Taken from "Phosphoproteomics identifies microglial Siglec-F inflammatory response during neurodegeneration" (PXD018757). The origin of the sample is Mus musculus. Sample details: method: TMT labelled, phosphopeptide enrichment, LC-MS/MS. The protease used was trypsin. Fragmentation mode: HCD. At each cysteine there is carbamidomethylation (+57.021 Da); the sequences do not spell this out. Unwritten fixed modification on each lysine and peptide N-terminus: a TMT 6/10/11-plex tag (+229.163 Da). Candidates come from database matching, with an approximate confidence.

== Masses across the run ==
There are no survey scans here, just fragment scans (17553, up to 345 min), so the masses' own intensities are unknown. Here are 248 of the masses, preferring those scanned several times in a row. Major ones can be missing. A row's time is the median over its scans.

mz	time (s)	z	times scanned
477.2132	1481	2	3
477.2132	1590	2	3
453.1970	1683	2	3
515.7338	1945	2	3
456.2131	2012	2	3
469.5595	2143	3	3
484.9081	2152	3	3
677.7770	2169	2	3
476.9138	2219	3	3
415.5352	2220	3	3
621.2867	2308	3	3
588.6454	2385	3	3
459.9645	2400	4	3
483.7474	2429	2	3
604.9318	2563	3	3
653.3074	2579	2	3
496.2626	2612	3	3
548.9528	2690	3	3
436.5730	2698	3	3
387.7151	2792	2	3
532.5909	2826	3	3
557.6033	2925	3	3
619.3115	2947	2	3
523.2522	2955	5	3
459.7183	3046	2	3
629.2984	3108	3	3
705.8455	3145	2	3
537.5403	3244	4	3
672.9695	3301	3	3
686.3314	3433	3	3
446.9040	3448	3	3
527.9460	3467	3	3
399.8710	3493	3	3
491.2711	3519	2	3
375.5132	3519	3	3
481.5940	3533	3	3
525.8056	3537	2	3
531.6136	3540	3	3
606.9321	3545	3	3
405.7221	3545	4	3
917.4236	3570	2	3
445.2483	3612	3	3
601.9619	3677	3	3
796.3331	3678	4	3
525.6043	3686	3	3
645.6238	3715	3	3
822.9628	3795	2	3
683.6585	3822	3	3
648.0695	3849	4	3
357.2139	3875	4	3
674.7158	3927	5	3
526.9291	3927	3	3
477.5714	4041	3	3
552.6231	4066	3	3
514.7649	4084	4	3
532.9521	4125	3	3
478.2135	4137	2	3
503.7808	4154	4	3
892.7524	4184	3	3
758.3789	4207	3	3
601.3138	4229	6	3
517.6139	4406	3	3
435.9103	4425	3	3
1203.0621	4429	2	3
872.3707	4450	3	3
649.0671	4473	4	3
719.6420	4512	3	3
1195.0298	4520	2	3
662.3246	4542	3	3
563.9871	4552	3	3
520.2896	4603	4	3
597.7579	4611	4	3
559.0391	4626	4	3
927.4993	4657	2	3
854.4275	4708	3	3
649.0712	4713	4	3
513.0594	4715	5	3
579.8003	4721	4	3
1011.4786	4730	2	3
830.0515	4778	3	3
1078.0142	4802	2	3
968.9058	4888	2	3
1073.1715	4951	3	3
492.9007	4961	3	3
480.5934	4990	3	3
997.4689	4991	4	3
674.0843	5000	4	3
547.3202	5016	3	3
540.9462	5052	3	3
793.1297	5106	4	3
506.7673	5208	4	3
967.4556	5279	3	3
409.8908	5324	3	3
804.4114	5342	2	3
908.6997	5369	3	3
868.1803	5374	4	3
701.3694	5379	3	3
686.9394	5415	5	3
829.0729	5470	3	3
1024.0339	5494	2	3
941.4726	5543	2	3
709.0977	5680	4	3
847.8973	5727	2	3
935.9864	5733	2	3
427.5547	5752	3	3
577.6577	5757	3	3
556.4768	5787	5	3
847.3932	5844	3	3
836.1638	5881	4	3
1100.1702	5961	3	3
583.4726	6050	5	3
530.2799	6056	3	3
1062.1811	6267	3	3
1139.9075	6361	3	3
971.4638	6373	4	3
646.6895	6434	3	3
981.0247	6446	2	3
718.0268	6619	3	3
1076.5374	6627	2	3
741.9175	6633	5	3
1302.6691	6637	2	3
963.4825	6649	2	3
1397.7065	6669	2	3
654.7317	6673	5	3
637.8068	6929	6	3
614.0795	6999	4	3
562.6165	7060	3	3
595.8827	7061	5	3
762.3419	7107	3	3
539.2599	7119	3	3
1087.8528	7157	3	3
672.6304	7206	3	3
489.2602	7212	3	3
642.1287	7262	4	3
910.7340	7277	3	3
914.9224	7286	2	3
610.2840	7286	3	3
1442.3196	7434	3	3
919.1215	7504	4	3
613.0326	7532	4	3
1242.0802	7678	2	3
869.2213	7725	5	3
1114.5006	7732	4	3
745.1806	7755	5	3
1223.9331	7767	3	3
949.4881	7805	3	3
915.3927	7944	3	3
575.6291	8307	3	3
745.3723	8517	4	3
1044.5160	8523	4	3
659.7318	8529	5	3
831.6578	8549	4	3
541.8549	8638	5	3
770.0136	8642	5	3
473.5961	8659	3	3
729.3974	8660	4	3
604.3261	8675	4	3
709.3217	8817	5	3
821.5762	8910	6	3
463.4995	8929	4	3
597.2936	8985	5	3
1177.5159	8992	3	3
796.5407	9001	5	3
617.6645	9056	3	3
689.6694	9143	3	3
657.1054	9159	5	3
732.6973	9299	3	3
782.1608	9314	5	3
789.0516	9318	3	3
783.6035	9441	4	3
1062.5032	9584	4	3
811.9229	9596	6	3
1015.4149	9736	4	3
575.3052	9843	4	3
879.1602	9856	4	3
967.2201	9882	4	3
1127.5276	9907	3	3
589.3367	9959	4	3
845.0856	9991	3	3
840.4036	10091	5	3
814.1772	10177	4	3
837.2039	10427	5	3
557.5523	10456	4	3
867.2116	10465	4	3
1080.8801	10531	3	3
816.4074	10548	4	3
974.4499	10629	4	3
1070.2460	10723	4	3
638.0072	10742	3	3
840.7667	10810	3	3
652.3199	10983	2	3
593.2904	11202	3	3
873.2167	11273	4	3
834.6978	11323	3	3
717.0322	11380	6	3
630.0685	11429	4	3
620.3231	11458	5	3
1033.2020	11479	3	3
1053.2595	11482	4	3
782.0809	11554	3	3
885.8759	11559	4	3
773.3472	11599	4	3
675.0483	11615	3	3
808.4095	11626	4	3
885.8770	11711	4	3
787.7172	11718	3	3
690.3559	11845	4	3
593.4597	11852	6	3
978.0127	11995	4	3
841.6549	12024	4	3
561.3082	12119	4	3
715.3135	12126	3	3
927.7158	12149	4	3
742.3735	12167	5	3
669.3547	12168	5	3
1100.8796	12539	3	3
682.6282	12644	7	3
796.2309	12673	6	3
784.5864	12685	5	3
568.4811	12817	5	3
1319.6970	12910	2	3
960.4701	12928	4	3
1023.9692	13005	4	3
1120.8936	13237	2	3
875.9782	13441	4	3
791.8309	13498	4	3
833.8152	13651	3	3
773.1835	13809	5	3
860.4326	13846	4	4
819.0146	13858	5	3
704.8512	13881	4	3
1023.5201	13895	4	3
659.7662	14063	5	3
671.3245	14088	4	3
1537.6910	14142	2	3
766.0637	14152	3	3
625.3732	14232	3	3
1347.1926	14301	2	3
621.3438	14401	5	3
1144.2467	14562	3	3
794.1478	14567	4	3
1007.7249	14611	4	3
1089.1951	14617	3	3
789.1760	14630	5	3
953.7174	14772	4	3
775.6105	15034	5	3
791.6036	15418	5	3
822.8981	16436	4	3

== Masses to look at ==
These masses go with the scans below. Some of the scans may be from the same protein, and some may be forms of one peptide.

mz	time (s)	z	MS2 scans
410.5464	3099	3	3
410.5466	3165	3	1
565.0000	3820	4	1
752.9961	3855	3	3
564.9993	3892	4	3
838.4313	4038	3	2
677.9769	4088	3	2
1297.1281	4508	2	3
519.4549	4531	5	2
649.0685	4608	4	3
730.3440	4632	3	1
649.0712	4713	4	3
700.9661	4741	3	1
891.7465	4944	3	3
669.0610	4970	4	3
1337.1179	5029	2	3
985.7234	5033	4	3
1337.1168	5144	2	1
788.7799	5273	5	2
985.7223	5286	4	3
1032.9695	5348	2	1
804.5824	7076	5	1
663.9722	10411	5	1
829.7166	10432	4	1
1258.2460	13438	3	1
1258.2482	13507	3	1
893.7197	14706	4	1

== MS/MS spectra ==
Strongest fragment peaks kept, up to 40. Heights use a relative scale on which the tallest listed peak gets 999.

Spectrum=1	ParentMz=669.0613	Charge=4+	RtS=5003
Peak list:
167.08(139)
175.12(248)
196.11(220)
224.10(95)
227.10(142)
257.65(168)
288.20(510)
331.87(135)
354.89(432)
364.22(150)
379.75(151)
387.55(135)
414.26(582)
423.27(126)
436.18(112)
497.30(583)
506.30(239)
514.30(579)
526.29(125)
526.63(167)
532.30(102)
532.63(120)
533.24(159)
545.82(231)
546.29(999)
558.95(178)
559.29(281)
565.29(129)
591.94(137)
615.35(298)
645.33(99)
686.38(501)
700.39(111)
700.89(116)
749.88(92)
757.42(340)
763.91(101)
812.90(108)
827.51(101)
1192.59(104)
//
First choice: GNKS(+79.97)PS(+79.97)PPPDGS(+79.97)PAATPEIR
Estimated confidence: strong
Not ruled out: none
Protein: Myc box-dependent-interacting protein 1 (Bin1, O08539)
Identified fragments: 175.12: y1 | 227.10: int. PE | 257.65: y4 2+ | 288.20: y2 | 379.75: b3 2+ | 414.26: b4-H3PO4 2+ | 514.30: y4 | 546.29: b6-H3PO4 2+ | 615.35: y5 | 645.33: y13-H3PO4 2+ | 686.38: y6 | 757.42: y7 | 827.51: b4-H3PO4 | 1192.59: y12-H3PO4

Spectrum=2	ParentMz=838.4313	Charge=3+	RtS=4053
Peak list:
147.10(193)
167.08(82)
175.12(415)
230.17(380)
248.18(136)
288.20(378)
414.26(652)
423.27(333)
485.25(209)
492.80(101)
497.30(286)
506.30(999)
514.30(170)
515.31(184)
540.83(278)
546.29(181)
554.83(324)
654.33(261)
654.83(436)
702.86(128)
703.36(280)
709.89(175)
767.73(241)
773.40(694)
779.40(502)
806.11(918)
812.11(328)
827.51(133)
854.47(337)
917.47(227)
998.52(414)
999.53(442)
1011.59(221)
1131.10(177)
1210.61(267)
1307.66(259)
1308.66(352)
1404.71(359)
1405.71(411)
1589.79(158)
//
Against scan 1, the neutral mass is about 159.94 Da lighter. Recurring here: that scan's y1, y2 and y4.
First choice: GNKS(+79.97)PSPPPDGSPAATPEIR
Estimated confidence: moderate
Not ruled out: GNKSPS(+79.97)PPPDGSPAATPEIR (very weak)
Localization is not certain.
Protein: Myc box-dependent-interacting protein 1 (Bin1, O08539)
Identified fragments, taking the likeliest candidate: 175.12: y1 | 230.17: whole tag | 288.20: y2 | 414.26: b4-H3PO4 2+ | 506.30: b6-H3PO4 2+ | 514.30: y4 | 546.29: b6-H2O 2+ | 554.83: b7-H3PO4 2+ | 654.33: y13 2+ | 702.86: y14 2+ | 827.51: b4-H3PO4 | 854.47: y8 | 998.52: y10 | 999.53: y10 isotope | 1011.59: b6-H3PO4 | 1210.61: y12 | 1307.66: y13 | 1308.66: y13 isotope | 1404.71: y14 | 1405.71: y14 isotope

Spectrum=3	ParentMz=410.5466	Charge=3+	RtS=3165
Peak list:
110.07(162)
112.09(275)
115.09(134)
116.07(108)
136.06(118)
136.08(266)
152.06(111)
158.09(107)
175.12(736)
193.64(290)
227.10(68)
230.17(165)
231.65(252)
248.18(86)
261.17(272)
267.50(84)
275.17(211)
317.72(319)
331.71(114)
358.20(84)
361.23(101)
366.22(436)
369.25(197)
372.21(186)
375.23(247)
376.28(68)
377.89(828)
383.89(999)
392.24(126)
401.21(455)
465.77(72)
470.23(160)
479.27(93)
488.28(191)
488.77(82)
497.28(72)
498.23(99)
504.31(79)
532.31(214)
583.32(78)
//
First choice: RYLS(+79.97)PER
Estimated confidence: very strong
Not ruled out: none
Protein: Isoform 3 of Echinoderm microtubule-associated protein-like 2 (Eml2, Q7TNG5-3)
Identified fragments: 112.09: imm R-NH3 | 136.08: imm Y | 158.09: y1-NH3 | 175.12: y1 | 193.64: b1 2+ | 227.10: int. PE | 230.17: whole tag | 275.17: b2 2+ | 331.71: b3 2+ | 366.22: b4-H3PO4 2+ | 377.89: precursor-H3PO4 3+ | 401.21: y3 | 470.23: y4-H3PO4 | 479.27: b6-H3PO4 2+ | 532.31: b2-NH3 | 583.32: y5-H3PO4

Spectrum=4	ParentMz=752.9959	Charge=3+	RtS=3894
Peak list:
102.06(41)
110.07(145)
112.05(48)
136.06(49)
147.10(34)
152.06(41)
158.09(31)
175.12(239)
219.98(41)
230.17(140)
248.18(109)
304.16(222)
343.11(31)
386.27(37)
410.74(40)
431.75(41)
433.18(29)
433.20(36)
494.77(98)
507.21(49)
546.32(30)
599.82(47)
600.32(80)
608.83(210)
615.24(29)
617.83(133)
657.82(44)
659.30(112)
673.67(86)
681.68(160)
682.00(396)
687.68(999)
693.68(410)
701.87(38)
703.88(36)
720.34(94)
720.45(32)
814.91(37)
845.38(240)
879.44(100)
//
First choice: RGHGS(+79.97)RGS(+79.97)LDWPEEER
Estimated confidence: strong
Not ruled out: none
Protein: Centrosomal protein of 170 kDa protein B (Cep170b, Q80U49)
Identified fragments: 102.06: imm E | 110.07: imm H | 158.09: y1-NH3 | 175.12: y1 | 230.17: whole tag | 304.16: y2 | 386.27: b1 | 431.75: b6-H3PO4 2+ | 433.20: y3 | 657.82: b10-H3PO4 2+ | 659.30: y5 | 720.34: precursor-H3PO4 3+ | 845.38: y6

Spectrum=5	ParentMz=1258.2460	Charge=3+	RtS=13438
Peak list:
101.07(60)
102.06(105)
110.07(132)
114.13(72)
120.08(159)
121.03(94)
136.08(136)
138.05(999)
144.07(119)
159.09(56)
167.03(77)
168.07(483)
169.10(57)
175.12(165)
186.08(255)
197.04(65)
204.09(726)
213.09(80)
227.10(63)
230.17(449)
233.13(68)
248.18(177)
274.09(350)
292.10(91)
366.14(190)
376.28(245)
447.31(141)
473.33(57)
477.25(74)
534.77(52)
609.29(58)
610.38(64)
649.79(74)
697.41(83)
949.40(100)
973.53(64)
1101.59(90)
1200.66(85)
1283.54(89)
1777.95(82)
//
First choice: S(+79.97)QGPRDTDDDEEEPDPYGFIVQTAEIAEIAR
Estimated confidence: weak
Not ruled out: SQGPRDT(+79.97)DDDEEEPDPYGFIVQTAEIAEIAR (weak)
Localization is not certain.
Protein: Centrosomal protein of 170 kDa protein B (Cep170b, Q80U49)
Identified fragments, taking the likeliest candidate: 101.07: imm Q | 102.06: imm E | 120.08: imm F | 136.08: imm Y | 175.12: y1 | 230.17: whole tag | 477.25: b7-H3PO4 2+ | 534.77: b8-H3PO4 2+ | 649.79: b10-H3PO4 2+ | 949.40: b15-H3PO4 2+ | 973.53: y9 | 1101.59: y10 | 1200.66: y11 | 1777.95: y16

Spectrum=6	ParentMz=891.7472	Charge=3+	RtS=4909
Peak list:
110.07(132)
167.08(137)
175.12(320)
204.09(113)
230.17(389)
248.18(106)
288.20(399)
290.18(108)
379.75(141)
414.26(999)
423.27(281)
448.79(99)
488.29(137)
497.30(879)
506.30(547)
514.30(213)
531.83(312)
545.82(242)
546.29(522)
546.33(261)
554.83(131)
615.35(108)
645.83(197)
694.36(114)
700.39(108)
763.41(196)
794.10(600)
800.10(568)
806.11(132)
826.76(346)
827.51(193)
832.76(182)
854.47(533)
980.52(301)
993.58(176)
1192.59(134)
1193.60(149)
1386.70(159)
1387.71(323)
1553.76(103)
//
Same neutral mass as scan 1, in a different charge state, but 2 min earlier. Shared peaks include that scan's b3 2+, y1, y2, y4 and y5.
First choice: GNKS(+79.97)PS(+79.97)PPPDGS(+79.97)PAATPEIR
Estimated confidence: very strong
Not ruled out: none
Protein: Myc box-dependent-interacting protein 1 (Bin1, O08539)
Identified fragments: 175.12: y1 | 230.17: whole tag | 288.20: y2 | 379.75: b3 2+ | 414.26: b4-H3PO4 2+ | 514.30: y4 | 546.29: b6-H3PO4 2+ | 615.35: y5 | 827.51: b4-H3PO4 | 854.47: y8 | 980.52: y10-H3PO4 | 1192.59: y12-H3PO4 | 1193.60: y12-H3PO4 isotope | 1386.70: y14-H3PO4

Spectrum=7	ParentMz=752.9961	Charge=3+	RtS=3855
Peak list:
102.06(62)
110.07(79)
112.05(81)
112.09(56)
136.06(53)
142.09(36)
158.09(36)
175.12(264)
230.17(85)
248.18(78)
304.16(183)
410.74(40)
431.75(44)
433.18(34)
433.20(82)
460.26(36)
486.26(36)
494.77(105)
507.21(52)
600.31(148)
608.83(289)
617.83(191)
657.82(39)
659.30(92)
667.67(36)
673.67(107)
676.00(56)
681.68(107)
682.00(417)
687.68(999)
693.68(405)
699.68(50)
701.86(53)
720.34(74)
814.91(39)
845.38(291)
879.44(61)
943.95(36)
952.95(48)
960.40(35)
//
The same precursor as scan 4. The peaks in common include scan 4's y1, y2, y3, y5 and y6.
First choice: RGHGS(+79.97)RGS(+79.97)LDWPEEER
Estimated confidence: very strong
Not ruled out: none
Protein: Centrosomal protein of 170 kDa protein B (Cep170b, Q80U49)
Identified fragments: 102.06: imm E | 110.07: imm H | 112.09: imm R-NH3 | 158.09: y1-NH3 | 175.12: y1 | 230.17: whole tag | 304.16: y2 | 431.75: b6-H3PO4 2+ | 433.20: y3 | 460.26: b7-H3PO4 2+ | 657.82: b10-H3PO4 2+ | 659.30: y5 | 720.34: precursor-H3PO4 3+ | 845.38: y6 | 960.40: y7

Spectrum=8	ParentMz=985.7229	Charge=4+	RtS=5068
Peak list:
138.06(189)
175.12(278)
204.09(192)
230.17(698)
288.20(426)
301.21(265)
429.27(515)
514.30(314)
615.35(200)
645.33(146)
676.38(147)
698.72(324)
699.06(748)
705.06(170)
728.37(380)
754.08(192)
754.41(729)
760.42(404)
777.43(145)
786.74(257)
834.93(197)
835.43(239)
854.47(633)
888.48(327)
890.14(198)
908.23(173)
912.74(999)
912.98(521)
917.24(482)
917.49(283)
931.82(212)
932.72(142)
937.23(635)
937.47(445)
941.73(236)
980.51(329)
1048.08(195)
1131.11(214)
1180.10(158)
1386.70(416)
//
Against scan 6, the neutral mass is about 1266.64 Da heavier. Shared peaks include that scan's y1, y2, y4, y5 and y8.
First choice: AQPSDNAPEKGNKS(+79.97)PS(+79.97)PPPDGS(+79.97)PAATPEIR
Estimated confidence: weak
Not ruled out: none
Protein: Myc box-dependent-interacting protein 1 (Bin1, O08539), if the peptide is right
Identified fragments: 175.12: y1 | 230.17: whole tag | 288.20: y2 | 301.21: b1 | 429.27: b2 | 514.30: y4 | 615.35: y5 | 645.33: y13-H3PO4 2+ | 728.37: b5 | 854.47: y8 | 980.51: y10-H3PO4 | 1386.70: y14-H3PO4

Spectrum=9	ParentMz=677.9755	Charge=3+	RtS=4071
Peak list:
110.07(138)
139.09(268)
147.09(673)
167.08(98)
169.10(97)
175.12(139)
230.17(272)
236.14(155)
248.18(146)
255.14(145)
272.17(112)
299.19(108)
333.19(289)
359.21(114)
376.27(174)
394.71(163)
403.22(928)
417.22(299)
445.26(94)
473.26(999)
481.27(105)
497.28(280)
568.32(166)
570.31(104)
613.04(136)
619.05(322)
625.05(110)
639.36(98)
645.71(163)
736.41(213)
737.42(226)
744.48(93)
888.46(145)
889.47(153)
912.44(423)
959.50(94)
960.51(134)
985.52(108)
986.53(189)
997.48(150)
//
First choice: ENPPS(+79.97)PPTS(+79.97)PAAPQPR
Estimated confidence: strong
Not ruled out: ENPPS(+79.97)PPT(+79.97)SPAAPQPR (very weak)
Localization is not certain.
Protein: Swi5-dependent recombination DNA repair protein 1 homolog (Sfr1, Q8BP27)
Identified fragments, taking the likeliest candidate: 175.12: y1 | 230.17: whole tag | 255.14: y2-NH3 | 272.17: y2 | 359.21: b1 | 445.26: a2 | 473.26: b2 | 497.28: y4 | 568.32: y5 | 570.31: b3 | 639.36: y6 | 736.41: y7

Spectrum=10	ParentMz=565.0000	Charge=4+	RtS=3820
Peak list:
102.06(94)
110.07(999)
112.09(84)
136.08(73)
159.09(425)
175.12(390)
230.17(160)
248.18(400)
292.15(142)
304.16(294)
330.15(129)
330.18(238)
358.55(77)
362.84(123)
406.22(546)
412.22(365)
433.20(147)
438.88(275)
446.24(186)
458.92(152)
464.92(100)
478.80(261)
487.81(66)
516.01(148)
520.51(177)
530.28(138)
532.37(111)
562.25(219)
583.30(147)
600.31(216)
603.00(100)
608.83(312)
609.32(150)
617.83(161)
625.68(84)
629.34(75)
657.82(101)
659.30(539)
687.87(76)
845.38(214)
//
The same neutral mass as scan 7, at another charge. Shared peaks include that scan's y1, y2, y3, y5 and y6.
First choice: RGHGS(+79.97)RGS(+79.97)LDWPEEER
Estimated confidence: strong
Not ruled out: none
Protein: Centrosomal protein of 170 kDa protein B (Cep170b, Q80U49)
Identified fragments: 102.06: imm E | 110.07: imm H | 112.09: imm R-NH3 | 159.09: imm W | 175.12: y1 | 230.17: whole tag | 304.16: y2 | 330.15: y5 2+ | 433.20: y3 | 562.25: y4 | 657.82: b10-H3PO4 2+ | 659.30: y5 | 845.38: y6

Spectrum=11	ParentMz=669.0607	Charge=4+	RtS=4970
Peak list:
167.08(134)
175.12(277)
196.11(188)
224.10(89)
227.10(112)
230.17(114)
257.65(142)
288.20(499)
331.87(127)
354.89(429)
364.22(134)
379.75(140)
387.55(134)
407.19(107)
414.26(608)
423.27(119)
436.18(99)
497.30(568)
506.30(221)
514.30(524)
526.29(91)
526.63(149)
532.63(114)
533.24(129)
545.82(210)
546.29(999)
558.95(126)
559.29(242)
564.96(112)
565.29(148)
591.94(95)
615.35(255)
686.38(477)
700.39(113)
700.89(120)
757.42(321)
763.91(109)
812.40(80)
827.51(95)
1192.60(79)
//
The same precursor as scan 1. The peaks in common include that scan's b3 2+, y1, y2, y4, y4 2+, y5, y6 and y7.
First choice: GNKS(+79.97)PS(+79.97)PPPDGS(+79.97)PAATPEIR
Estimated confidence: strong
Not ruled out: none
Protein: Myc box-dependent-interacting protein 1 (Bin1, O08539)
Identified fragments: 175.12: y1 | 227.10: int. PE | 230.17: whole tag | 257.65: y4 2+ | 288.20: y2 | 379.75: b3 2+ | 407.19: int. PPPD | 414.26: b4-H3PO4 2+ | 514.30: y4 | 546.29: b6-H3PO4 2+ | 615.35: y5 | 686.38: y6 | 757.42: y7 | 827.51: b4-H3PO4 | 1192.60: y12-H3PO4

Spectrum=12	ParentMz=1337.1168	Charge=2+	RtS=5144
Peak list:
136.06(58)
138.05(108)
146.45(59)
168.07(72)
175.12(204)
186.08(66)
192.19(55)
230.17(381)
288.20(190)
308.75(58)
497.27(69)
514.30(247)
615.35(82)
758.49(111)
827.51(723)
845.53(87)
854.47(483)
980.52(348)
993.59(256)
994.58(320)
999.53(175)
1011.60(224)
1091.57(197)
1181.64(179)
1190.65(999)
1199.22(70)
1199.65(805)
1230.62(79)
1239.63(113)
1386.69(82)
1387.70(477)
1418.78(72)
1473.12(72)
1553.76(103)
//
Same neutral mass as scan 6, in a different charge state, but 4 min later. Shared peaks include scan 6's y1, y2, y4, y5 and y8.
First choice: GNKS(+79.97)PS(+79.97)PPPDGS(+79.97)PAATPEIR
Estimated confidence: moderate
Not ruled out: none
Protein: Myc box-dependent-interacting protein 1 (Bin1, O08539), if the peptide is right
Identified fragments: 175.12: y1 | 230.17: whole tag | 288.20: y2 | 497.27: y4-NH3 | 514.30: y4 | 615.35: y5 | 758.49: b3 | 827.51: b4-H3PO4 | 854.47: y8 | 980.52: y10-H3PO4 | 1091.57: b6-H3PO4 | 1386.69: y14-H3PO4

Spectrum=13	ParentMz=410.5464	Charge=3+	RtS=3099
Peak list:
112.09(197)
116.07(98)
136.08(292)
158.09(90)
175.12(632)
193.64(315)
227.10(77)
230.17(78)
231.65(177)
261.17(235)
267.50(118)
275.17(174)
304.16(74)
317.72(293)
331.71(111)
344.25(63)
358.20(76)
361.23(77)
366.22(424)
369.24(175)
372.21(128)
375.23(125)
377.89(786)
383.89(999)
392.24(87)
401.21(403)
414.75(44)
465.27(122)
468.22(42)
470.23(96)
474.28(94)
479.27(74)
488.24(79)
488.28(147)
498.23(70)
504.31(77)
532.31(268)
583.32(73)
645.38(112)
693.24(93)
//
The same precursor as scan 3. The peaks in common include that scan's b1 2+, b2 2+, b3 2+, y1 and y3.
First choice: RYLS(+79.97)PER
Estimated confidence: very strong
Not ruled out: none
Protein: Isoform 3 of Echinoderm microtubule-associated protein-like 2 (Eml2, Q7TNG5-3)
Identified fragments: 112.09: imm R-NH3 | 136.08: imm Y | 158.09: y1-NH3 | 175.12: y1 | 193.64: b1 2+ | 227.10: int. PE | 230.17: whole tag | 275.17: b2 2+ | 304.16: y2 | 331.71: b3 2+ | 366.22: b4-H3PO4 2+ | 377.89: precursor-H3PO4 3+ | 401.21: y3 | 414.75: b5-H3PO4 2+ | 470.23: y4-H3PO4 | 479.27: b6-H3PO4 2+ | 532.31: b2-NH3 | 583.32: y5-H3PO4

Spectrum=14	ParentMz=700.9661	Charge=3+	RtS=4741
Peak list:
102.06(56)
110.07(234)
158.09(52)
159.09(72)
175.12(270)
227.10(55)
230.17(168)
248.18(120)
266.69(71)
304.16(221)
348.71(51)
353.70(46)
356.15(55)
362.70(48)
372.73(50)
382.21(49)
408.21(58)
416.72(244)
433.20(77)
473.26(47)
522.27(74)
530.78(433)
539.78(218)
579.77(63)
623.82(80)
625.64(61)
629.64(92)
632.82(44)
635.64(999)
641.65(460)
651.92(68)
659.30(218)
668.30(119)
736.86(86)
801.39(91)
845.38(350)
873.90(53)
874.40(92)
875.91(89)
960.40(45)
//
Relative to scan 4, the neutral mass is about 156.09 Da lighter. The peaks in common include that scan's y1, y2, y3, y5 and y6.
First choice: GHGS(+79.97)RGS(+79.97)LDWPEEER
Estimated confidence: very strong
Not ruled out: none
Protein: Centrosomal protein of 170 kDa protein B (Cep170b, Q80U49)
Identified fragments: 102.06: imm E | 110.07: imm H | 158.09: y1-NH3 | 159.09: imm W | 175.12: y1 | 230.17: whole tag | 304.16: y2 | 353.70: b5-H3PO4 2+ | 356.15: int. PEE | 382.21: b6-H3PO4 2+ | 433.20: y3 | 579.77: b9-H3PO4 2+ | 659.30: y5 | 668.30: precursor-H3PO4 3+ | 845.38: y6 | 960.40: y7

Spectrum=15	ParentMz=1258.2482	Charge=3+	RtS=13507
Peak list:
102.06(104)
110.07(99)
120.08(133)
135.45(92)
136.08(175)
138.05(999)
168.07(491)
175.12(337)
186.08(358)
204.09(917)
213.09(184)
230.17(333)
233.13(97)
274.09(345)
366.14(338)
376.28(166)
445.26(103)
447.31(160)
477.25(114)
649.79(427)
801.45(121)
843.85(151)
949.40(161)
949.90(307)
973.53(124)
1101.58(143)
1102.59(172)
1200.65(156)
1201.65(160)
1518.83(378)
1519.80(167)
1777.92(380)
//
First choice: SQGPRDT(+79.97)DDDEEEPDPYGFIVQTAEIAEIAR
Estimated confidence: moderate
Not ruled out: S(+79.97)QGPRDTDDDEEEPDPYGFIVQTAEIAEIAR (very weak)
Localization is not certain.
Protein: Centrosomal protein of 170 kDa protein B (Cep170b, Q80U49)
Identified fragments, taking the likeliest candidate: 102.06: imm E | 120.08: imm F | 136.08: imm Y | 175.12: y1 | 230.17: whole tag | 445.26: b2 | 477.25: b7-H3PO4 2+ | 649.79: b10-H3PO4 2+ | 801.45: y7 | 949.40: b15-H3PO4 2+ | 949.90: b15-H3PO4 2+ isotope | 973.53: y9 | 1101.58: y10 | 1102.59: y10 isotope | 1200.65: y11 | 1201.65: y11 isotope | 1777.92: y16

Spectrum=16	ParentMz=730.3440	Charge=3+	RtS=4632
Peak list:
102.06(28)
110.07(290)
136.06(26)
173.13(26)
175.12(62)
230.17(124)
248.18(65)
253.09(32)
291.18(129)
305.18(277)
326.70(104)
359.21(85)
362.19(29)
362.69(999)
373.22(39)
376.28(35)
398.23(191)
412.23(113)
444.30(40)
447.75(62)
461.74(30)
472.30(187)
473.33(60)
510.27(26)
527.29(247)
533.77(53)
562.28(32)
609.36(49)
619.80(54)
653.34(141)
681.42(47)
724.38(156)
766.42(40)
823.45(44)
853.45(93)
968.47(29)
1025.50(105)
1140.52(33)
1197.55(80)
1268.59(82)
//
First choice: EIHDVAGDGDSLGS(+79.97)PGPTR
Estimated confidence: very strong
Not ruled out: none
Protein: Centrosomal protein of 170 kDa protein B (Cep170b, Q80U49)
Identified fragments: 102.06: imm E | 110.07: imm H | 175.12: y1 | 230.17: whole tag | 253.09: int. HD | 305.18: b3 2+ | 359.21: b1 | 362.69: b4 2+ | 373.22: y3 | 412.23: b5 2+ | 444.30: a2 | 447.75: b6 2+ | 472.30: b2 | 510.27: y5-NH3 | 527.29: y5 | 533.77: b8 2+ | 562.28: b9 2+ | 609.36: b3 | 619.80: b10 2+ | 653.34: y7-H3PO4 | 724.38: b4 | 766.42: y8-H3PO4 | 823.45: b5 | 853.45: y9-H3PO4 | 968.47: y10-H3PO4 | 1025.50: y11-H3PO4 | 1140.52: y12-H3PO4 | 1197.55: y13-H3PO4 | 1268.59: y14-H3PO4

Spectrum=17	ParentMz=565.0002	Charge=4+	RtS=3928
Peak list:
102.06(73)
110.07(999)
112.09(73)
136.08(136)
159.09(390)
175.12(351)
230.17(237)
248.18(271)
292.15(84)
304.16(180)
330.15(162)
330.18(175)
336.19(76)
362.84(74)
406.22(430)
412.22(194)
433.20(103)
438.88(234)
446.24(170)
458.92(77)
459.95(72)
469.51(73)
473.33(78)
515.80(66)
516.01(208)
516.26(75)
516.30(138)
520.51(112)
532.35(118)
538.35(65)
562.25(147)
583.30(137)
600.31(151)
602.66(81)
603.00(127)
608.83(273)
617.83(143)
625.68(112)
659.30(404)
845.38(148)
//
Same precursor as scan 10, but 2 min later. Recurring here: that scan's y1, y2, y3, y4, y5, y5 2+ and y6.
First choice: RGHGS(+79.97)RGS(+79.97)LDWPEEER
Estimated confidence: strong
Not ruled out: none
Protein: Centrosomal protein of 170 kDa protein B (Cep170b, Q80U49)
Identified fragments: 102.06: imm E | 110.07: imm H | 112.09: imm R-NH3 | 159.09: imm W | 175.12: y1 | 230.17: whole tag | 304.16: y2 | 330.15: y5 2+ | 433.20: y3 | 562.25: y4 | 659.30: y5 | 845.38: y6

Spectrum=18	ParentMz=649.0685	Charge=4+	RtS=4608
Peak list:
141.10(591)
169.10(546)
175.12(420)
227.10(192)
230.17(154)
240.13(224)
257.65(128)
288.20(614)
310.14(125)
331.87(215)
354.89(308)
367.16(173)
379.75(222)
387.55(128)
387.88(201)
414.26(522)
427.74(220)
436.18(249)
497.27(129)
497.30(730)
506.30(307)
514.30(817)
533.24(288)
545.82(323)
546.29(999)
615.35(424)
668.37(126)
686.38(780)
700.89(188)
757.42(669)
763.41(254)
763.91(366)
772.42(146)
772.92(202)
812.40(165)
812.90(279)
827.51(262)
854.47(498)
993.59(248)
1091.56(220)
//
Compared with scan 11, this peptide measures about 79.97 Da lighter. Shared peaks include scan 11's b3 2+, y1, y2, y4, y4 2+, y5, y6 and y7.
First choice: GNKS(+79.97)PS(+79.97)PPPDGSPAATPEIR
Estimated confidence: moderate
Not ruled out: GNKS(+79.97)PSPPPDGS(+79.97)PAATPEIR (very weak)
Localization is not certain.
Protein: Myc box-dependent-interacting protein 1 (Bin1, O08539)
Identified fragments, taking the likeliest candidate: 141.10: int. PA-CO | 169.10: int. PA | 175.12: y1 | 227.10: int. PE | 230.17: whole tag | 240.13: int. PAA | 257.65: y4 2+ | 288.20: y2 | 310.14: int. PPD | 367.16: int. PPDG | 379.75: b3 2+ | 414.26: b4-H3PO4 2+ | 427.74: y8 2+ | 497.27: y4-NH3 | 514.30: y4 | 546.29: b6-H3PO4 2+ | 615.35: y5 | 668.37: y6-H2O | 686.38: y6 | 757.42: y7 | 827.51: b4-H3PO4 | 854.47: y8 | 1091.56: b6-H3PO4

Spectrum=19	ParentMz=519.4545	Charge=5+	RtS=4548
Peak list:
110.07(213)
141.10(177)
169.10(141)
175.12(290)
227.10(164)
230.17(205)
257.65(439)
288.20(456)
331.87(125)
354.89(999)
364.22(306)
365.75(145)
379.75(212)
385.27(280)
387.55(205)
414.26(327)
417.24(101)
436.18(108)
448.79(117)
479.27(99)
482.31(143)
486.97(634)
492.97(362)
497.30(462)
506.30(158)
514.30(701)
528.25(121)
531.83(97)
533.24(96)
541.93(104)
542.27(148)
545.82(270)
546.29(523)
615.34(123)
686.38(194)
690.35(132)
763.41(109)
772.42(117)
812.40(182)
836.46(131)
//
First choice: GNKS(+79.97)PSPPPDGS(+79.97)PAATPEIR
Estimated confidence: weak
Not ruled out: GNKS(+79.97)PS(+79.97)PPPDGSPAATPEIR (weak); GNKSPS(+79.97)PPPDGS(+79.97)PAATPEIR (very weak)
Localization is not certain.
Protein: Myc box-dependent-interacting protein 1 (Bin1, O08539)
Identified fragments, taking the likeliest candidate: 175.12: y1 | 230.17: whole tag | 257.65: y4 2+ | 288.20: y2 | 379.75: b3 2+ | 414.26: b4-H3PO4 2+ | 417.24: y3 | 506.30: b6-H3PO4 2+ | 514.30: y4 | 546.29: b6-H2O 2+ | 615.34: y5 | 686.38: y6 | 836.46: y8-H2O

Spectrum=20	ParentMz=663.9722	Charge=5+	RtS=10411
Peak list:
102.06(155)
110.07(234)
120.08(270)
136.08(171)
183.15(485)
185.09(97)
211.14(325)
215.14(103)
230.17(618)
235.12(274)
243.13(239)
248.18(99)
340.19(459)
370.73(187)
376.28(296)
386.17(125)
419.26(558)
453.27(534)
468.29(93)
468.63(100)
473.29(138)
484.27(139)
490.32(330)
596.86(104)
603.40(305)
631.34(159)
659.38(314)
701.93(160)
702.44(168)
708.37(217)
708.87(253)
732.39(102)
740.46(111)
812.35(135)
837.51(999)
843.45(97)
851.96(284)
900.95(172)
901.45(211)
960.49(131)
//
First choice: QGS(+79.97)FTIDKPSSNIPIELIPHINK
Estimated confidence: very strong
Not ruled out: none
Protein: Centrosomal protein of 170 kDa (Cep170, Q6A065)
Identified fragments: 102.06: imm E | 110.07: imm H | 120.08: imm F | 183.15: int. IP-CO | 185.09: int. PS | 211.14: int. IP | 215.14: int. TI | 230.17: whole tag | 235.12: int. PH | 243.13: int. IE | 340.19: int. PIE | 370.73: y4 2+ | 376.28: y1 | 386.17: int. PSSN | 419.26: y5 2+ | 453.27: int. IPIE | 468.29: y10 3+ | 468.63: y10 3+ isotope | 473.29: y2-NH3 | 484.27: b3-H3PO4 | 490.32: y2 | 596.86: y8 2+ | 603.40: y3 | 631.34: b4-H3PO4 | 659.38: b8-H3PO4 2+ | 701.93: y10 2+ | 702.44: y10 2+ isotope | 708.37: b8 2+ | 708.87: b8 2+ isotope | 732.39: b5-H3PO4 | 740.46: y4 | 812.35: b5-H2O | 837.51: y5 | 851.96: b12-H3PO4 2+ | 900.95: b12 2+ | 901.45: b12 2+ isotope | 960.49: b7-H3PO4

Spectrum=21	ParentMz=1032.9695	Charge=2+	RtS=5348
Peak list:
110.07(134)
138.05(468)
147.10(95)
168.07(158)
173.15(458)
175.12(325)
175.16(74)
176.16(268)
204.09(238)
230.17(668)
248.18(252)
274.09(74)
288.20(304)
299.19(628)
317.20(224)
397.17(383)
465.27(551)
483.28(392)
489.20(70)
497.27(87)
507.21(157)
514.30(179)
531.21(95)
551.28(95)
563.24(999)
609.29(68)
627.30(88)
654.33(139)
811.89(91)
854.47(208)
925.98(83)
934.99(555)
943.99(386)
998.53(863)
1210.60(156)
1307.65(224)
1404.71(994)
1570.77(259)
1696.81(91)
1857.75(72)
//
Against scan 11, this peptide measures about 608.29 Da lighter. Recurring here: scan 11's y1, y2 and y4.
First choice: S(+79.97)PS(+79.97)PPPDGSPAATPEIR
Estimated confidence: very strong
Not ruled out: none
Protein: Myc box-dependent-interacting protein 1 (Bin1, O08539)
Identified fragments: 175.12: y1 | 230.17: whole tag | 288.20: y2 | 397.17: b1 | 497.27: y4-NH3 | 514.30: y4 | 563.24: b3-H3PO4 | 654.33: y13 2+ | 854.47: y8 | 998.53: y10 | 1210.60: y12 | 1307.65: y13 | 1404.71: y14 | 1570.77: y16-H3PO4

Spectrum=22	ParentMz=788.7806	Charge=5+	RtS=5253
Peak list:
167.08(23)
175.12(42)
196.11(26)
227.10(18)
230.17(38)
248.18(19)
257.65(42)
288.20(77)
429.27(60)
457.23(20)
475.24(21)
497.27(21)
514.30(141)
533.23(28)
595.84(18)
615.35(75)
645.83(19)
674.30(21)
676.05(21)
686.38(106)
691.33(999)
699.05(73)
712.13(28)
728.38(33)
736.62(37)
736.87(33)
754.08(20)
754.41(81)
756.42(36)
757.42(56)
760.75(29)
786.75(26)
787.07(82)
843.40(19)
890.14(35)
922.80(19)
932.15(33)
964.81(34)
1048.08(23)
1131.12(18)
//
Compared with scan 6, the neutral mass is about 1266.65 Da heavier. The peaks in common include scan 6's y1, y2, y4 and y5.
First choice: AQPSDNAPEKGNKS(+79.97)PS(+79.97)PPPDGS(+79.97)PAATPEIR
Estimated confidence: moderate
Not ruled out: none
Protein: Myc box-dependent-interacting protein 1 (Bin1, O08539), if the peptide is right
Identified fragments: 175.12: y1 | 230.17: whole tag | 257.65: y4 2+ | 288.20: y2 | 429.27: b2 | 497.27: y4-NH3 | 514.30: y4 | 615.35: y5 | 686.38: y6 | 728.38: b5 | 757.42: y7

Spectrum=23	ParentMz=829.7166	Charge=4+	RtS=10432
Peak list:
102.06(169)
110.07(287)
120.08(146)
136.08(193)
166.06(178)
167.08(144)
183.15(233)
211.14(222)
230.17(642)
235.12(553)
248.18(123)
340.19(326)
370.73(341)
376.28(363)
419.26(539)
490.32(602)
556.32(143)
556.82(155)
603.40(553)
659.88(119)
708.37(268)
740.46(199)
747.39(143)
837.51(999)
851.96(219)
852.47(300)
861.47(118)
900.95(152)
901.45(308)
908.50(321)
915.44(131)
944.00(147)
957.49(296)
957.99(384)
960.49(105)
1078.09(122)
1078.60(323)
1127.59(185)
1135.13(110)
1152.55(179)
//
The same neutral mass as scan 20, at another charge and at about the same time. Shared peaks include that scan's b12 2+, y1, y2, y3, y4, y4 2+, y5 and y5 2+.
First choice: QGS(+79.97)FTIDKPSSNIPIELIPHINK
Estimated confidence: weak
Not ruled out: QGSFT(+79.97)IDKPSSNIPIELIPHINK (very weak)
Localization is not certain.
Protein: Centrosomal protein of 170 kDa (Cep170, Q6A065)
Identified fragments, taking the likeliest candidate: 102.06: imm E | 110.07: imm H | 120.08: imm F | 183.15: int. IP-CO | 211.14: int. IP | 230.17: whole tag | 235.12: int. PH | 340.19: int. PIE | 370.73: y4 2+ | 376.28: y1 | 419.26: y5 2+ | 490.32: y2 | 603.40: y3 | 708.37: b8 2+ | 740.46: y4 | 837.51: y5 | 851.96: b12-H3PO4 2+ | 852.47: b12-H3PO4 2+ isotope | 900.95: b12 2+ | 901.45: b12 2+ isotope | 908.50: b13-H3PO4 2+ | 957.49: b13 2+ | 957.99: b13 2+ isotope | 960.49: b7-H3PO4 | 1078.09: b16-H3PO4 2+

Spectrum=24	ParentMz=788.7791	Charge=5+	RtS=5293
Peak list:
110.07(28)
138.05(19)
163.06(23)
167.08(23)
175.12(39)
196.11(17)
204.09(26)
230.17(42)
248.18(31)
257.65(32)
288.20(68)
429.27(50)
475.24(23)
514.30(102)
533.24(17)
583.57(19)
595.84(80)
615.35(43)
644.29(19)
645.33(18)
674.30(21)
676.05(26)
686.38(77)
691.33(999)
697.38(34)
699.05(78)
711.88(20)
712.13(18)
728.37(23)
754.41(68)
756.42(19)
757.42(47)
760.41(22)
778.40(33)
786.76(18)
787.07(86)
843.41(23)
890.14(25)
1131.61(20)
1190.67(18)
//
Relative to scan 6, this peptide measures about 1266.64 Da heavier. Recurring here: scan 6's y1, y2, y4 and y5.
First choice: AQPSDNAPEKGNKS(+79.97)PS(+79.97)PPPDGS(+79.97)PAATPEIR
Estimated confidence: weak
Not ruled out: none
Protein: Myc box-dependent-interacting protein 1 (Bin1, O08539), if the peptide is right
Identified fragments: 175.12: y1 | 230.17: whole tag | 257.65: y4 2+ | 288.20: y2 | 429.27: b2 | 514.30: y4 | 615.35: y5 | 645.33: y13-H3PO4 2+ | 686.38: y6 | 728.37: b5 | 757.42: y7

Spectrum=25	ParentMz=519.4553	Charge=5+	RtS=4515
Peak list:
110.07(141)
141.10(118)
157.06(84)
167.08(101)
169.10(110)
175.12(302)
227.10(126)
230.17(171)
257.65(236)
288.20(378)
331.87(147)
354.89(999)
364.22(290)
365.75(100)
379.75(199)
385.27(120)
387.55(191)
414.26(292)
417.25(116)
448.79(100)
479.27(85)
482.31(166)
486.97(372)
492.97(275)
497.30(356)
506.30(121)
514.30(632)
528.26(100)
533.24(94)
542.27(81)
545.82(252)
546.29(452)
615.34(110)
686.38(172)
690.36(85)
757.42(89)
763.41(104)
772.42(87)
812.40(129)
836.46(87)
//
First choice: GNKS(+79.97)PSPPPDGS(+79.97)PAATPEIR
Estimated confidence: weak
Not ruled out: GNKS(+79.97)PS(+79.97)PPPDGSPAATPEIR (weak); GNKSPS(+79.97)PPPDGS(+79.97)PAATPEIR (very weak)
Localization is not certain.
Protein: Myc box-dependent-interacting protein 1 (Bin1, O08539)
Identified fragments, taking the likeliest candidate: 175.12: y1 | 230.17: whole tag | 257.65: y4 2+ | 288.20: y2 | 379.75: b3 2+ | 414.26: b4-H3PO4 2+ | 417.25: y3 | 506.30: b6-H3PO4 2+ | 514.30: y4 | 546.29: b6-H2O 2+ | 615.34: y5 | 686.38: y6 | 757.42: y7 | 836.46: y8-H2O

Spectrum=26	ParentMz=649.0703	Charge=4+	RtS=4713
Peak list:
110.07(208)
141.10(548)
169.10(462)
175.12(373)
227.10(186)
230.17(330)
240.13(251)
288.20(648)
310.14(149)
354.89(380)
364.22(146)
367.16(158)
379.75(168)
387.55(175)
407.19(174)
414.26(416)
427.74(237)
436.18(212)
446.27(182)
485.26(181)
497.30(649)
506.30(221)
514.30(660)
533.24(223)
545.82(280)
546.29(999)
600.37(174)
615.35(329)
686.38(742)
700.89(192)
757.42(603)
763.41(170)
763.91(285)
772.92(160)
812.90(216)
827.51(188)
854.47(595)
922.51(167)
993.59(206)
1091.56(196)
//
Against scan 11, this peptide measures about 79.96 Da lighter. The peaks in common include that scan's b3 2+, y1, y2, y4, y5, y6 and y7.
First choice: GNKS(+79.97)PS(+79.97)PPPDGSPAATPEIR
Estimated confidence: moderate
Not ruled out: GNKS(+79.97)PSPPPDGS(+79.97)PAATPEIR (very weak)
Localization is not certain.
Protein: Myc box-dependent-interacting protein 1 (Bin1, O08539)
Identified fragments, taking the likeliest candidate: 141.10: int. PA-CO | 169.10: int. PA | 175.12: y1 | 227.10: int. PE | 230.17: whole tag | 240.13: int. PAA | 288.20: y2 | 310.14: int. PPD | 367.16: int. PPDG | 379.75: b3 2+ | 407.19: int. PPPD | 414.26: b4-H3PO4 2+ | 427.74: y8 2+ | 514.30: y4 | 546.29: b6-H3PO4 2+ | 615.35: y5 | 686.38: y6 | 757.42: y7 | 827.51: b4-H3PO4 | 854.47: y8 | 1091.56: b6-H3PO4

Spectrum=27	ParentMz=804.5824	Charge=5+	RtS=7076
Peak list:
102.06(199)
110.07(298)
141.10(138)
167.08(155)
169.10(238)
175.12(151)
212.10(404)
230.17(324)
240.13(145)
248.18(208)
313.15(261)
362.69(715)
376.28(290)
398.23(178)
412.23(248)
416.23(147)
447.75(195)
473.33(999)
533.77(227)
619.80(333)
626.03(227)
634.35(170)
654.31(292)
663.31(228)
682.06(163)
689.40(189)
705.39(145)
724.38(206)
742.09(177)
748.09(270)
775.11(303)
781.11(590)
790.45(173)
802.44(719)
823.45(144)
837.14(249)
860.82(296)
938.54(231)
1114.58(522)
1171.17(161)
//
First choice: EIHDVAGDGDSLGS(+79.97)PGPTRS(+79.97)PSLGNVPNTPASTISAR
Estimated confidence: very weak
Not ruled out: EIHDVAGDGDS(+79.97)LGSPGPTRS(+79.97)PSLGNVPNTPASTISAR (very weak); EIHDVAGDGDSLGS(+79.97)PGPTRSPS(+79.97)LGNVPNTPASTISAR (very weak); EIHDVAGDGDSLGSPGPTRS(+79.97)PS(+79.97)LGNVPNTPASTISAR (very weak)
Localization is not certain.
Protein: Centrosomal protein of 170 kDa protein B (Cep170b, Q80U49), if the peptide is right
Identified fragments, taking the likeliest candidate: 102.06: imm E | 110.07: imm H | 141.10: int. PA-CO | 169.10: int. PA | 175.12: y1 | 212.10: int. PN | 230.17: whole tag | 313.15: int. PNT | 362.69: b4 2+ | 412.23: b5 2+ | 447.75: b6 2+ | 533.77: b8 2+ | 619.80: b10 2+ | 634.35: y6 | 654.31: b11-H2O 2+ | 663.31: b11 2+ | 705.39: y7 | 724.38: b4 | 802.44: y8 | 823.45: b5 | 1114.58: y11

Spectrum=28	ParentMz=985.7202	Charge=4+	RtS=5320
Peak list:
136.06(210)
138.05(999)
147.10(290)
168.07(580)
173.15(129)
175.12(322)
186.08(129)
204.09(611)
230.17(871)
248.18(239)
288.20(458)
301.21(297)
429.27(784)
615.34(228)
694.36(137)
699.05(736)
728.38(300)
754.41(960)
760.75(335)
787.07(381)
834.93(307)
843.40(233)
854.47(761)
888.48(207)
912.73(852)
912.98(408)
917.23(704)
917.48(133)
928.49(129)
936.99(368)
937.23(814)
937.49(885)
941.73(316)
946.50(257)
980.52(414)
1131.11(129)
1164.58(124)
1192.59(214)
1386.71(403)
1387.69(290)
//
Against scan 6, the neutral mass is about 1266.63 Da heavier. Recurring here: scan 6's y1, y2, y5 and y8.
First choice: AQPSDNAPEKGNKS(+79.97)PS(+79.97)PPPDGS(+79.97)PAATPEIR
Estimated confidence: moderate
Not ruled out: AQPS(+79.97)DNAPEKGNKS(+79.97)PSPPPDGS(+79.97)PAATPEIR (very weak); AQPS(+79.97)DNAPEKGNKSPS(+79.97)PPPDGS(+79.97)PAATPEIR (very weak)
Localization is not certain.
Protein: Myc box-dependent-interacting protein 1 (Bin1, O08539)
Identified fragments, taking the likeliest candidate: 175.12: y1 | 230.17: whole tag | 288.20: y2 | 301.21: b1 | 429.27: b2 | 615.34: y5 | 728.38: b5 | 854.47: y8 | 980.52: y10-H3PO4 | 1192.59: y12-H3PO4 | 1386.71: y14-H3PO4

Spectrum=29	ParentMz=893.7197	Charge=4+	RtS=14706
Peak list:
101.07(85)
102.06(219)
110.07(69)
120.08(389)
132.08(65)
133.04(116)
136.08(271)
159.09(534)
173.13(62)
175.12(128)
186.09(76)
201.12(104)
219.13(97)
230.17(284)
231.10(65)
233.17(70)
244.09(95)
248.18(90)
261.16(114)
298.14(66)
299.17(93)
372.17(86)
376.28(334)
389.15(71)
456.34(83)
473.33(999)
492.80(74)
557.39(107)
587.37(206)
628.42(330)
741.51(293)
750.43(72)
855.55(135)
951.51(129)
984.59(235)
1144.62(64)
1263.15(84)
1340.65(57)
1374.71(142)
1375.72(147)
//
First choice: LLTALNECTEWGQIFILDCLSNYNPK at M+1
Estimated confidence: strong
Not ruled out: none
Protein: AP-2 complex subunit beta (Ap2b1, Q9DBG3)
Identified fragments: 101.07: imm Q | 102.06: imm E | 120.08: imm F | 133.04: imm C(cam) | 136.08: imm Y | 159.09: imm W | 173.13: int. LS-CO | 186.09: int. GQ | 201.12: int. LS | 230.17: whole tag | 231.10: int. TE | 233.17: int. IF-CO | 244.09: int. NE | 261.16: int. IF | 299.17: int. ALN | 372.17: int. WGQ | 376.28: y1 | 389.15: int. LDC | 456.34: b2 | 473.33: y2 | 557.39: b3 | 587.37: y3 | 628.42: b4 | 741.51: b5 | 750.43: y4 | 855.55: b6 | 951.51: y6 | 984.59: b7 | 1144.62: b8 | 1374.71: b10 | 1375.72: b10 isotope

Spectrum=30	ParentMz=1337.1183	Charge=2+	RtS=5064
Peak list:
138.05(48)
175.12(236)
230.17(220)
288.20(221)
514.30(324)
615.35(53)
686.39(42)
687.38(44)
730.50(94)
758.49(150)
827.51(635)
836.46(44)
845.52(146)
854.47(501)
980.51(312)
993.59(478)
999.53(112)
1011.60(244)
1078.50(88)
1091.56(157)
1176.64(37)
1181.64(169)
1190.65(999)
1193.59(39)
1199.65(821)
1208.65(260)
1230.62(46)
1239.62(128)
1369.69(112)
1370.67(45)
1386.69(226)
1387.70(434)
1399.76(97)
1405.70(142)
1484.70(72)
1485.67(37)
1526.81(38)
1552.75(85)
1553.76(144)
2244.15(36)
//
Same neutral mass as scan 6, at another charge, but 3 min later. Shared peaks include scan 6's y1, y2, y4, y5 and y8.
First choice: GNKS(+79.97)PS(+79.97)PPPDGS(+79.97)PAATPEIR
Estimated confidence: very strong
Not ruled out: none
Protein: Myc box-dependent-interacting protein 1 (Bin1, O08539)
Identified fragments: 175.12: y1 | 230.17: whole tag | 288.20: y2 | 514.30: y4 | 615.35: y5 | 686.39: y6 | 730.50: a3 | 758.49: b3 | 827.51: b4-H3PO4 | 836.46: y8-H2O | 854.47: y8 | 980.51: y10-H3PO4 | 1078.50: y10 | 1091.56: b6-H3PO4 | 1386.69: y14-H3PO4

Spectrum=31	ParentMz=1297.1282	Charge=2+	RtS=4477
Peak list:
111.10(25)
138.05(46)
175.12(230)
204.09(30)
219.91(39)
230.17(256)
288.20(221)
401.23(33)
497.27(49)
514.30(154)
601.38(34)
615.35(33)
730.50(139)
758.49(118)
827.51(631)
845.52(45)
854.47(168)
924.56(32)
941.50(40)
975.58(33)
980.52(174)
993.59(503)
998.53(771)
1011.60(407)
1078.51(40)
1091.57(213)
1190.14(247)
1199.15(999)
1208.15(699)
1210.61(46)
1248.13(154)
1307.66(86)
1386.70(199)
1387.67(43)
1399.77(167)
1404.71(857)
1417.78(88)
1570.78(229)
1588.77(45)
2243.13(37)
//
Against scan 11, the neutral mass is about 79.97 Da lighter. Shared peaks include that scan's y1, y2, y4 and y5.
First choice: GNKS(+79.97)PS(+79.97)PPPDGSPAATPEIR
Estimated confidence: very strong
Not ruled out: none
Protein: Myc box-dependent-interacting protein 1 (Bin1, O08539)
Identified fragments: 175.12: y1 | 230.17: whole tag | 288.20: y2 | 401.23: b2 | 497.27: y4-NH3 | 514.30: y4 | 615.35: y5 | 730.50: a3 | 758.49: b3 | 827.51: b4-H3PO4 | 854.47: y8 | 924.56: b5-H3PO4 | 941.50: y9 | 980.52: y10-H2O | 998.53: y10 | 1091.57: b6-H3PO4 | 1210.61: y12 | 1248.13: precursor-H3PO4 2+ | 1307.66: y13 | 1386.70: y14-H2O | 1387.67: y14-NH3 | 1404.71: y14 | 1570.78: y16-H3PO4

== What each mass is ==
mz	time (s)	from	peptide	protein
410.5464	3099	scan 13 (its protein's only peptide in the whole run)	RYLS(+79.97)PER	Eml2 (rests on one peptide)
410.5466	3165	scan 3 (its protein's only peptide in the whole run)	RYLS(+79.97)PER	Eml2 (rests on one peptide)
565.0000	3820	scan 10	RGHGS(+79.97)RGS(+79.97)LDWPEEER	Cep170b
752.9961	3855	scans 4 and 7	RGHGS(+79.97)RGS(+79.97)LDWPEEER	Cep170b
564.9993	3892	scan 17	RGHGS(+79.97)RGS(+79.97)LDWPEEER	Cep170b
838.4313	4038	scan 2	GNKS(+79.97)PSPPPDGSPAATPEIR (site uncertain)	Bin1
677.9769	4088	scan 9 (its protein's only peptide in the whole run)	ENPPS(+79.97)PPTS(+79.97)PAAPQPR (site uncertain)	Sfr1 (rests on one peptide)
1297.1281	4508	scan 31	GNKS(+79.97)PS(+79.97)PPPDGSPAATPEIR	Bin1
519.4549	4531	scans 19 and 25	GNKS(+79.97)PSPPPDGS(+79.97)PAATPEIR (site uncertain)	Bin1
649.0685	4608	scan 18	GNKS(+79.97)PS(+79.97)PPPDGSPAATPEIR (site uncertain)	Bin1
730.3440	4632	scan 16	EIHDVAGDGDSLGS(+79.97)PGPTR	Cep170b
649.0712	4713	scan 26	GNKS(+79.97)PS(+79.97)PPPDGSPAATPEIR (site uncertain)	Bin1
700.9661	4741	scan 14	GHGS(+79.97)RGS(+79.97)LDWPEEER	Cep170b
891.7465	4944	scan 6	GNKS(+79.97)PS(+79.97)PPPDGS(+79.97)PAATPEIR	Bin1
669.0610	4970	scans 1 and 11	GNKS(+79.97)PS(+79.97)PPPDGS(+79.97)PAATPEIR	Bin1
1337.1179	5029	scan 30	GNKS(+79.97)PS(+79.97)PPPDGS(+79.97)PAATPEIR	Bin1
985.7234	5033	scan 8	AQPSDNAPEKGNKS(+79.97)PS(+79.97)PPPDGS(+79.97)PAATPEIR (uncertain)	Bin1, if the peptide is right
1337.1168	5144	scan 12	GNKS(+79.97)PS(+79.97)PPPDGS(+79.97)PAATPEIR (uncertain)	Bin1, if the peptide is right
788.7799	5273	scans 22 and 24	AQPSDNAPEKGNKS(+79.97)PS(+79.97)PPPDGS(+79.97)PAATPEIR (uncertain)	Bin1, if the peptide is right
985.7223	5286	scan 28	AQPSDNAPEKGNKS(+79.97)PS(+79.97)PPPDGS(+79.97)PAATPEIR (site uncertain)	Bin1
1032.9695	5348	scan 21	S(+79.97)PS(+79.97)PPPDGSPAATPEIR	Bin1
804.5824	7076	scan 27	EIHDVAGDGDSLGS(+79.97)PGPTRS(+79.97)PSLGNVPNTPASTISAR (only a guess)	Cep170b, if the peptide is right
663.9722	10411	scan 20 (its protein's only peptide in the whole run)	QGS(+79.97)FTIDKPSSNIPIELIPHINK	Cep170 (rests on one peptide)
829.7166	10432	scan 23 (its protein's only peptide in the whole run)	QGS(+79.97)FTIDKPSSNIPIELIPHINK (site uncertain)	Cep170 (rests on one peptide)
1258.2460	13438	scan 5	S(+79.97)QGPRDTDDDEEEPDPYGFIVQTAEIAEIAR (site uncertain)	Cep170b
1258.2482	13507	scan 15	SQGPRDT(+79.97)DDDEEEPDPYGFIVQTAEIAEIAR (site uncertain)	Cep170b
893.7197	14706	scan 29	LLTALNECTEWGQIFILDCLSNYNPK at M+1	Ap2b1

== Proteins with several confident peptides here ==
- Scans 1, 2, 6, 11, 18, 19, 21, 25, 26, 28, 30 and 31: 3 peptides of Myc box-dependent-interacting protein 1 (Bin1, O08539). These scans cover residues 283-312 of its 588 residues. Scans 8, 12, 22 and 24 may belong here too.
- Scans 4, 5, 7, 10, 14, 15, 16 and 17: 4 peptides of Centrosomal protein of 170 kDa protein B (Cep170b, Q80U49). These scans cover residues 1025-1040, 1283-1313 and 1328-1346 of its 1574 residues. Scan 27 may belong here too.